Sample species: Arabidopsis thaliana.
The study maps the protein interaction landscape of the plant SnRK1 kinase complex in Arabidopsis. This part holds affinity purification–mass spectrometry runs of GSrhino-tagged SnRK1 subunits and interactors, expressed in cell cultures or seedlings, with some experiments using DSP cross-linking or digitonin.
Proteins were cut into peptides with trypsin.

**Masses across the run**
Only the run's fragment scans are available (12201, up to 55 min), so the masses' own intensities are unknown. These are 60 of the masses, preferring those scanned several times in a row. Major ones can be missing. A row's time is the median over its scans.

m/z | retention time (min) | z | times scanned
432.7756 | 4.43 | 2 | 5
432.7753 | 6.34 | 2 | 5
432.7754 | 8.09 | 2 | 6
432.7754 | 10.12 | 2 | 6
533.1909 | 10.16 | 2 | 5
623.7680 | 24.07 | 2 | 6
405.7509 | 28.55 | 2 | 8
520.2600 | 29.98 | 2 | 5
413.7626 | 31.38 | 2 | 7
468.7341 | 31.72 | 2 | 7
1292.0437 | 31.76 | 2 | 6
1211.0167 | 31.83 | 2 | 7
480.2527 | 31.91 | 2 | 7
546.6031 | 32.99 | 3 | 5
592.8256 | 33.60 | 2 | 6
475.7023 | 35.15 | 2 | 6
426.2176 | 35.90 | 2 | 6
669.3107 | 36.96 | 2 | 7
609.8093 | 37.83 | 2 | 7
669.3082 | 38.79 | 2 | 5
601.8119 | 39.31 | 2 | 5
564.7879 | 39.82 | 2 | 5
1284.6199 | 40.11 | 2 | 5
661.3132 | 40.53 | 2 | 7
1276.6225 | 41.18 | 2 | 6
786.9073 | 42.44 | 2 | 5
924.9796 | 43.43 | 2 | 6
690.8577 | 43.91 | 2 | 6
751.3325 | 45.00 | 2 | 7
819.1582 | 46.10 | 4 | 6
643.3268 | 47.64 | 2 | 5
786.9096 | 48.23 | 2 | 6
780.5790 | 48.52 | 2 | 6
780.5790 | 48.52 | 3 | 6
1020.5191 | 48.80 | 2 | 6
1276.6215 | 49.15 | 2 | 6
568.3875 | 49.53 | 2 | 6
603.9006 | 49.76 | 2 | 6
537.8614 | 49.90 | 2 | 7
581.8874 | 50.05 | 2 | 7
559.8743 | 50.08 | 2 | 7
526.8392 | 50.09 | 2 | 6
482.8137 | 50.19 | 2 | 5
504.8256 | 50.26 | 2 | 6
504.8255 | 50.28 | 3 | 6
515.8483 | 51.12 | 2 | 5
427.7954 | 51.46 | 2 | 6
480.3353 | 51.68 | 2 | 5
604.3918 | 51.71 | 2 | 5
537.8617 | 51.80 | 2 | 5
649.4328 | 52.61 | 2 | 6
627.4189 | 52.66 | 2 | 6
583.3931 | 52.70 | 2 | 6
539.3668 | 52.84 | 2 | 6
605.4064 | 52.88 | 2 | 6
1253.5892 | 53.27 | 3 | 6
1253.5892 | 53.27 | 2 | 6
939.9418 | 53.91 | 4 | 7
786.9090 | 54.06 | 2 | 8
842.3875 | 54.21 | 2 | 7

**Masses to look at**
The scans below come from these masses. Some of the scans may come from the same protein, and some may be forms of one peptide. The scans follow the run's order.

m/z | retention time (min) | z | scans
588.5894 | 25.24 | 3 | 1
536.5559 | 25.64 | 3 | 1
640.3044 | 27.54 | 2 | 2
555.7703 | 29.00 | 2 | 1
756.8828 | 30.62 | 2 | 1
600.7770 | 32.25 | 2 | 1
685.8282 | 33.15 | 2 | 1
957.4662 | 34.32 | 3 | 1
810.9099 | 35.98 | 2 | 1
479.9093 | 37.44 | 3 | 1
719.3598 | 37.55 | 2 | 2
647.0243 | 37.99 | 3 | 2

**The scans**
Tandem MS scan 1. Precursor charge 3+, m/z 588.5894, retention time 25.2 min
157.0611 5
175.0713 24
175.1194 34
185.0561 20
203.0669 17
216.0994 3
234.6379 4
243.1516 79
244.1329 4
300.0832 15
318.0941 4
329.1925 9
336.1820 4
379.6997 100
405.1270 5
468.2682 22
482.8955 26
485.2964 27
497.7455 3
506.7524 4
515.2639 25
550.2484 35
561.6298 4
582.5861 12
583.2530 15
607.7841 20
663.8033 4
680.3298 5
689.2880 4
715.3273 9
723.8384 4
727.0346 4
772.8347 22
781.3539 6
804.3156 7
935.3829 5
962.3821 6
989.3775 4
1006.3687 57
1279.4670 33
Peaks accounted for: 175.12 y1+ +R, 485.30 y4+ +PGR, 243.15 y4++, 336.18 y6++ +GE, 379.70 y7++ +S, 515.26 y9++ +RD, 680.33 y12++ +QSD, 723.84 y13++ +S, 482.90 y13+++, 781.35 y14++ +D, 550.25 y15+++ +S, 203.07 b2+ +DS, 318.09 b3+ +D, 405.13 b4+ +S, 1006.37 b9+, 1279.47 b12+ +SGE, 468.27 y4-NH3+, 234.64 y4-NH3++, 506.75 y9-NH3++, 607.78 y11-NH3++, 715.33 y13-NH3++, 772.83 y14-NH3++, 185.06 b2-H2O+, 300.08 b3-H2O+, 175.07 a2+, 582.59 parent-H2O+++, 216.10 int. SQ
Peptide call: DSDSQSDRDSGEPGRR (confident, 99%)
Protein: Chorismate synthase (CBE1, Q56YR0)

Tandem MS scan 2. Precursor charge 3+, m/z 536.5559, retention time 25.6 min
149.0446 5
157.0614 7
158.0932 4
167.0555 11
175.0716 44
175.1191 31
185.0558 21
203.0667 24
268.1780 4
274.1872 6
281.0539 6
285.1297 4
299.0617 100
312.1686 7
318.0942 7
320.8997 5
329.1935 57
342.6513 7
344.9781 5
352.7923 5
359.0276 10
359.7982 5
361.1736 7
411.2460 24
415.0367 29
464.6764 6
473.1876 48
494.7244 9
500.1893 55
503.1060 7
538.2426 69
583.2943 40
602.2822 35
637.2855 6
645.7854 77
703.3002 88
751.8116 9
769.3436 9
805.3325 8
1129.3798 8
Against scan 1, the neutral mass is about 156.10 Da lighter. The peaks in common include scan 1's b2+, b3+ and y1+. Shifted by that mass, divided by the ion's charge: scan 1's y4+ to 329.19 (y3+ here), y13++ to 645.79 (y12++ here), y14++ to 703.30 (y13++ here).
Peaks accounted for: 175.12 y1+ +R, 329.19 y3+ +PG, 494.72 y9++, 538.24 y10++ +S, 645.79 y12++ +SQ, 703.30 y13++ +D, 203.07 b2+ +DS, 318.09 b3+ +D, 158.09 y1-NH3+, 312.17 y3-NH3+, 185.06 b2-H2O+, 175.07 a2+
Peptide call: DSDSQSDRDSGEPGR (confident, 99%)
Protein: Chorismate synthase (CBE1, Q56YR0)

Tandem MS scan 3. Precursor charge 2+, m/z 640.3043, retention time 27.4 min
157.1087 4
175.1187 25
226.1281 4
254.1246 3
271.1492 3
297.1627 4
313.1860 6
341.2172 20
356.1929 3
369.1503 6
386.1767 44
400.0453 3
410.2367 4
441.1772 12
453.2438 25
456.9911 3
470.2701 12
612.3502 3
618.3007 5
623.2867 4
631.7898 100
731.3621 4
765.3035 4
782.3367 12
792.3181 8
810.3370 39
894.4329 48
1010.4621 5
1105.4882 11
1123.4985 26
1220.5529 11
Peaks accounted for: 175.12 y1+ +R, 470.27 y4+ +PPT, 731.36 y7+ +SSS, 894.43 y8+ +Y, 1123.50 y10+ +ND, 271.15 b2+ +RN, 386.18 b3+ +D, 810.34 b7+, 1105.49 b10+ +PPT, 157.11 y1-H2O+, 356.19 y3-NH3+, 453.24 y4-NH3+, 254.12 b2-NH3+, 369.15 b3-NH3+, 792.32 b7-H2O+, 782.34 a7+, 631.79 parent-NH3++
Peptide call: RNDYSSSPPTR (confident, 99%)
Protein: Chorismate synthase (CBE1, Q56YR0)

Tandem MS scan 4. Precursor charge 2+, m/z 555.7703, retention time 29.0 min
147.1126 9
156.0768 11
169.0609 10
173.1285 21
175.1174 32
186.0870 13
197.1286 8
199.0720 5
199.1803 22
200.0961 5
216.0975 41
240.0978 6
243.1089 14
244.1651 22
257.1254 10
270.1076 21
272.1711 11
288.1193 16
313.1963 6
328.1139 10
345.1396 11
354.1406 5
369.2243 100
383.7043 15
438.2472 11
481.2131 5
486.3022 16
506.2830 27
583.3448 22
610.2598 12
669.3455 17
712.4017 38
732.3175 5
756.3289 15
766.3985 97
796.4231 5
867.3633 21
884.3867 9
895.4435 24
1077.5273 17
Peaks accounted for: 175.12 y1+ +R, 272.17 y2+ +P, 369.22 y3+ +P, 506.28 y4+ +H, 669.35 y5+ +Y, 766.40 y6+ +P, 383.70 y6++, 895.44 y7+ +E, 216.10 b2+ +TN, 345.14 b3+ +E, 199.07 b2-NH3+, 328.11 b3-NH3+
Peptide call: TNEPYHPPR (confident, 99%)
Protein: Chorismate synthase (CBE1, Q56YR0)

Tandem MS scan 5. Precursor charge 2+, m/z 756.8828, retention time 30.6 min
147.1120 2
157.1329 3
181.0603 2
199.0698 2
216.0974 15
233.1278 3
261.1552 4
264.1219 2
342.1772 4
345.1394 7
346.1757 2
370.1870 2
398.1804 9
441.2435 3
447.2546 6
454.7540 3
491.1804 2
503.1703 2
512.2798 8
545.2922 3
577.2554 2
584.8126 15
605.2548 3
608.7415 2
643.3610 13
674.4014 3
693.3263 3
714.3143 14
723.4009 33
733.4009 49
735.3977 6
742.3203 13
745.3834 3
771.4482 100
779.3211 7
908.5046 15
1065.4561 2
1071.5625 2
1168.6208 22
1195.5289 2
Compared with scan 4, this peptide measures about 402.22 Da heavier. Recurring here: scan 4's b2+ and b3+. Shifted by that mass: that scan's y2+ to 674.40 (y5+ here), y3+ to 771.45 (y6+ here), y4+ to 908.50 (y7+ here), y5+ to 1071.56 (y8+ here), y6+ to 1168.62 (y9+ here).
Peaks accounted for: 147.11 y1+ +K, 674.40 y5+, 771.45 y6+ +P, 908.50 y7+ +H, 454.75 y7++, 1071.56 y8+ +Y, 1168.62 y9+ +P, 584.81 y9++, 216.10 b2+ +TN, 345.14 b3+ +E, 605.25 b5+ +PY, 742.32 b6+ +H, 199.07 b2-NH3+, 577.26 a5+, 714.31 a6+, 398.18 int. PYH
Peptide call: TNEPYHPPR[Methyl]PYK (probable, 85%)
Protein: Chorismate synthase (CBE1, Q56YR0)

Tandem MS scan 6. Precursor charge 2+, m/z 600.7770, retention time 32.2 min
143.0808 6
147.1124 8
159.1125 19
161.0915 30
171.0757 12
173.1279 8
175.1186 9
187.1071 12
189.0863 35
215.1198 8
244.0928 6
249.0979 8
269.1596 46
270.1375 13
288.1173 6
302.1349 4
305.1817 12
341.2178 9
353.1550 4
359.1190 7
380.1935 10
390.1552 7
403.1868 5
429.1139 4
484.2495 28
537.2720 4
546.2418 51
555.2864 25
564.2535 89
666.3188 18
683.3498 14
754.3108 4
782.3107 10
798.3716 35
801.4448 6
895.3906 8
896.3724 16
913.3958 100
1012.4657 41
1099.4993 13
Peaks accounted for: 269.16 y2+ +HL, 484.25 y4+ +SQ, 555.29 y5+ +A, 683.35 y6+ +Q, 798.37 y7+ +D, 913.40 y8+ +D, 1012.47 y9+ +V, 1099.50 y10+ +S, 189.09 b2+ +TS, 380.19 y3-NH3+, 537.27 y5-H2O+, 666.32 y6-NH3+, 895.39 y8-H2O+, 896.37 y8-NH3+, 171.08 b2-H2O+, 161.09 a2+, 159.11 int. SV-CO, 187.11 int. SV, 244.09 int. DQ, 302.13 int. SVD, 353.16 int. SQH, 359.12 int. DDQ
Peptide call: TSVDDQASQHL (confident, 99%)
Protein: Chorismate synthase (CBE1, Q56YR0)

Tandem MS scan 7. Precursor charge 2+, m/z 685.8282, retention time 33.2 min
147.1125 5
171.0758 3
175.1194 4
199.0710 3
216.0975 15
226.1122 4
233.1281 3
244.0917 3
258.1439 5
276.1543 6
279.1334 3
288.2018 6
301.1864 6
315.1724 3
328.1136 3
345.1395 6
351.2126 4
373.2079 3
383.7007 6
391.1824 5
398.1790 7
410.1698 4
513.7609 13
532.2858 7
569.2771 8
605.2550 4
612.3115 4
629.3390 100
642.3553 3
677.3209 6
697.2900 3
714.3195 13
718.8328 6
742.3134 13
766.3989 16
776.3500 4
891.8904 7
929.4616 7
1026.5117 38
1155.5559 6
Relative to scan 4, the neutral mass is about 260.12 Da heavier. The peaks in common include scan 4's b2+ and b3+. Moved by the same mass: scan 4's y2+ to 532.29 (y4+ here), y3+ to 629.34 (y5+ here), y4+ to 766.40 (y6+ here), y5+ to 929.46 (y7+ here), y6+ to 1026.51 (y8+ here).
Peaks accounted for: 279.13 y2+ +PY, 532.29 y4+ +PR, 629.34 y5+ +P, 315.17 y5++, 766.40 y6+ +H, 383.70 y6++, 929.46 y7+ +Y, 1026.51 y8+ +P, 513.76 y8++, 1155.56 y9+ +E, 216.10 b2+ +TN, 345.14 b3+ +E, 605.26 b5+ +PY, 742.31 b6+ +H, 612.31 y5-NH3+, 569.28 y9-H2O++, 199.07 b2-NH3+, 328.11 b3-NH3+, 714.32 a6+, 244.09 int. NE, 351.21 int. PPR, 398.18 int. PYH
Peptide call: TNEPYHPPRPY (confident, 99%)
Protein: Chorismate synthase (CBE1, Q56YR0)

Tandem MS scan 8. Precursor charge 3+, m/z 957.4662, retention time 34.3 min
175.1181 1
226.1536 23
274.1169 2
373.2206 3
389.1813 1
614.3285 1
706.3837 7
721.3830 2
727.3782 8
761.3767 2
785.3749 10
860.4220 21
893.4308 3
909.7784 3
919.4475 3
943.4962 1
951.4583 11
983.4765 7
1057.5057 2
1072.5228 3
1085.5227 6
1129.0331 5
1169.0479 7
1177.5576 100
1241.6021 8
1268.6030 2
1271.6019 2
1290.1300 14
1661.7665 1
Peaks accounted for: 175.12 y1+ +R, 727.38 y6+, 1268.60 y11+, 761.38 y13++ +PR, 919.45 y17++, 983.48 y19++ +GA, 1085.52 y21++ +GF, 1129.03 y22++ +S, 1177.56 y23++ +P, 1241.60 y24++ +K, 1290.13 y25++ +P, 860.42 y25+++, 389.18 b4+, 614.33 b6+ +KP, 1072.52 b22++, 1169.05 y23-NH3++, 274.12 b3-H2O+, 951.46 parent-H2O+++, 226.15 int. PK, 373.22 int. FPK
Peptide call: GSFPKPSGFGAGTSAPRPQSNDSHQLSR (probable, 90%)
Protein: Chorismate synthase (CBE1, Q56YR0)

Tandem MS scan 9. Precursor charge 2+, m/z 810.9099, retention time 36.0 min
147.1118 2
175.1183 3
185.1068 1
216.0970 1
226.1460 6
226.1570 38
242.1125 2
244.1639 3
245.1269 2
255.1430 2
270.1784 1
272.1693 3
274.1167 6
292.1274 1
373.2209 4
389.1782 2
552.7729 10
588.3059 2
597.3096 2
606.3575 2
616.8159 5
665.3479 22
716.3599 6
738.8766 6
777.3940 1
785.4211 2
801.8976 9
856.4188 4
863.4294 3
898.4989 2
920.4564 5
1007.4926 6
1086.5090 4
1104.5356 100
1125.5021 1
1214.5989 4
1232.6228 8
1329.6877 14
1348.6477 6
Against scan 8, the neutral mass is about 1249.57 Da lighter. Shared peaks include scan 8's b4+ and y1+. Moved by the same mass, divided by the ion's charge: that scan's y23++ to 552.77 (y12++ here), y24++ to 616.82 (y13++ here), y25++ to 665.35 (y14++ here).
Peaks accounted for: 175.12 y1+ +R, 272.17 y2+ +P, 588.31 y6+, 716.36 y8+ +GA, 863.43 y9+ +F, 920.46 y10+ +G, 1007.49 y11+ +S, 1104.54 y12+ +P, 552.77 y12++, 1232.62 y13+ +K, 616.82 y13++, 1329.69 y14+ +P, 665.35 y14++, 738.88 y15++ +F, 292.13 b3+ +GSF, 389.18 b4+ +P, 255.14 y2-NH3+, 1086.51 y12-H2O+, 1214.60 y13-H2O+, 274.12 b3-H2O+, 597.31 b6-NH3+, 801.90 parent-H2O++, 242.11 int. PSG, 245.13 int. FP, 373.22 int. FPK
Peptide call: GSFPKPSGFGAGTSAPR (confident, 99%)
Protein: Chorismate synthase (CBE1, Q56YR0)

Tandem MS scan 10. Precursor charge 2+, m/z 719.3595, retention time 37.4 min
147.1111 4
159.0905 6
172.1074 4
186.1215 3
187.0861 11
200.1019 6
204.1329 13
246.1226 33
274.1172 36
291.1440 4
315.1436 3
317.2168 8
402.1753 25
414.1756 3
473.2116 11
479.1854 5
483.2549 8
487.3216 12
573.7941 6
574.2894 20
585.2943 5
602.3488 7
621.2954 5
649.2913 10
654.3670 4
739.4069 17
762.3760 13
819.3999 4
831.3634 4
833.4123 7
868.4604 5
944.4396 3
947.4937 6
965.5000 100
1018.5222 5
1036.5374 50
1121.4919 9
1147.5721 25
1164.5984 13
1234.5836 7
Peaks accounted for: 147.11 y1+ +K, 204.13 y2+ +G, 317.22 y3+ +L, 487.32 y5+ +GL, 602.35 y6+ +D, 739.41 y7+ +H, 965.50 y9+ +PE, 483.25 y9++, 1036.54 y10+ +A, 1164.60 y11+ +Q, 274.12 b2+ +SW, 402.18 b3+ +Q, 473.21 b4+ +A, 1121.49 b10+, 1234.58 b11+ +L, 186.12 y2-H2O+, 947.49 y9-H2O+, 1018.52 y10-H2O+, 1147.57 y11-NH3+, 573.79 y11-H2O++, 574.29 y11-NH3++, 246.12 a2+, 172.11 int. QA-CO, 200.10 int. QA, 315.14 int. WQ, 479.19 int. PEHD, 649.29 int. PEHDGL, 159.09 immonium W
Peptide call: SWQAPEHDGLLGK (confident, 99%)
Protein: Chorismate synthase (CBE1, Q56YR0)

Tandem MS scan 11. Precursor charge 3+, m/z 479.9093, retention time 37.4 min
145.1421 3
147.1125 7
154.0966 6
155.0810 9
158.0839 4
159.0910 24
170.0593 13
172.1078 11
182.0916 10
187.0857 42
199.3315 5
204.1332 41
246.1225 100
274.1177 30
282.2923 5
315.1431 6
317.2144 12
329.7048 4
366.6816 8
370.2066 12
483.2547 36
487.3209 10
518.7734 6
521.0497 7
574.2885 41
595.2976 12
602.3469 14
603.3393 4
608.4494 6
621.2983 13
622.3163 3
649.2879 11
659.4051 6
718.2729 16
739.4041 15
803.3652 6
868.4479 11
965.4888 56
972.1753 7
Same neutral mass as scan 10, at another charge and at about the same time. The peaks in common include scan 10's y1+, y2+, y3+, y5+, y6+, y7+, y9+ and y9++.
Peaks accounted for: 147.11 y1+ +K, 204.13 y2+ +G, 317.21 y3+ +L, 487.32 y5+ +GL, 602.35 y6+ +D, 739.40 y7+ +H, 370.21 y7++, 868.45 y8+ +E, 965.49 y9+ +P, 483.25 y9++, 518.77 y10++ +A, 274.12 b2+ +SW, 574.29 y11-NH3++, 246.12 a2+, 315.14 int. WQ, 649.29 int. PEHDGL, 159.09 immonium W
Peptide call: SWQAPEHDGLLGK (confident, 99%)
Protein: Chorismate synthase (CBE1, Q56YR0)

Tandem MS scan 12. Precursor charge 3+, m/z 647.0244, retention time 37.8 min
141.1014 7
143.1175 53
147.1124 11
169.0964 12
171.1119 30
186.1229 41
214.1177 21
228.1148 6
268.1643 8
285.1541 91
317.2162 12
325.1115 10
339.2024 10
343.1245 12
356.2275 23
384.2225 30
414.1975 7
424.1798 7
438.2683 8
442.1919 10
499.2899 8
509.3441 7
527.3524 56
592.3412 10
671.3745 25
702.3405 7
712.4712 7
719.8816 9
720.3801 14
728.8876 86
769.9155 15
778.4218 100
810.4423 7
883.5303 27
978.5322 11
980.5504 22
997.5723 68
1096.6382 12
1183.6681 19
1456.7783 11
Peaks accounted for: 147.11 y1+ +K, 317.22 y3+ +GI, 527.35 y5+ +PL, 712.47 y7+ +GK, 883.53 y9+ +NG, 997.57 y10+ +N, 499.29 y10++, 1096.64 y11+ +V, 1183.67 y12+ +S, 592.34 y12++, 671.37 y14++ +GT, 1456.78 y15+ +N[Deamidated], 728.89 y15++, 778.42 y16++ +V, 171.11 b2+ +GI, 285.15 b3+ +N, 384.22 b4+ +V, 980.55 y10-NH3+, 719.88 y15-H2O++, 720.38 y15-NH3++, 769.92 y16-NH3++, 143.12 a2+, 356.23 a4+, 186.12 int. GK, 214.12 int. NV, 268.16 int. PLG
Peptide call: GINVVN[Deamidated]GTSVNNGGKPLGIK (confident, 99%)
Protein: Chorismate synthase (CBE1, Q56YR0)

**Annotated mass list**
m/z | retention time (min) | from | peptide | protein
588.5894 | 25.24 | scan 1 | DSDSQSDRDSGEPGRR | CBE1
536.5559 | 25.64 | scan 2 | DSDSQSDRDSGEPGR | CBE1
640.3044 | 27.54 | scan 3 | RNDYSSSPPTR | CBE1
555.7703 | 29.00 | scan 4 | TNEPYHPPR | CBE1
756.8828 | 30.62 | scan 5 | TNEPYHPPR[Methyl]PYK | CBE1
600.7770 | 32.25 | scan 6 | TSVDDQASQHL | CBE1
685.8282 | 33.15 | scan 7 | TNEPYHPPRPY | CBE1
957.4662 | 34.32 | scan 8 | GSFPKPSGFGAGTSAPRPQSNDSHQLSR | CBE1
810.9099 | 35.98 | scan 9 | GSFPKPSGFGAGTSAPR | CBE1
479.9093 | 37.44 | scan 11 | SWQAPEHDGLLGK | CBE1
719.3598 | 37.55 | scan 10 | SWQAPEHDGLLGK | CBE1
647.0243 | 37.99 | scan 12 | GINVVN[Deamidated]GTSVNNGGKPLGIK | CBE1

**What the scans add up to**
- Scans 1, 2, 3, 4, 5, 6, 7, 8, 9, 10, 11 and 12: 11 peptides of Chorismate synthase (CBE1, Q56YR0). These scans cover residues 83-93, 118-133, 141-193, 338-357 and 602-612 of its 991 residues.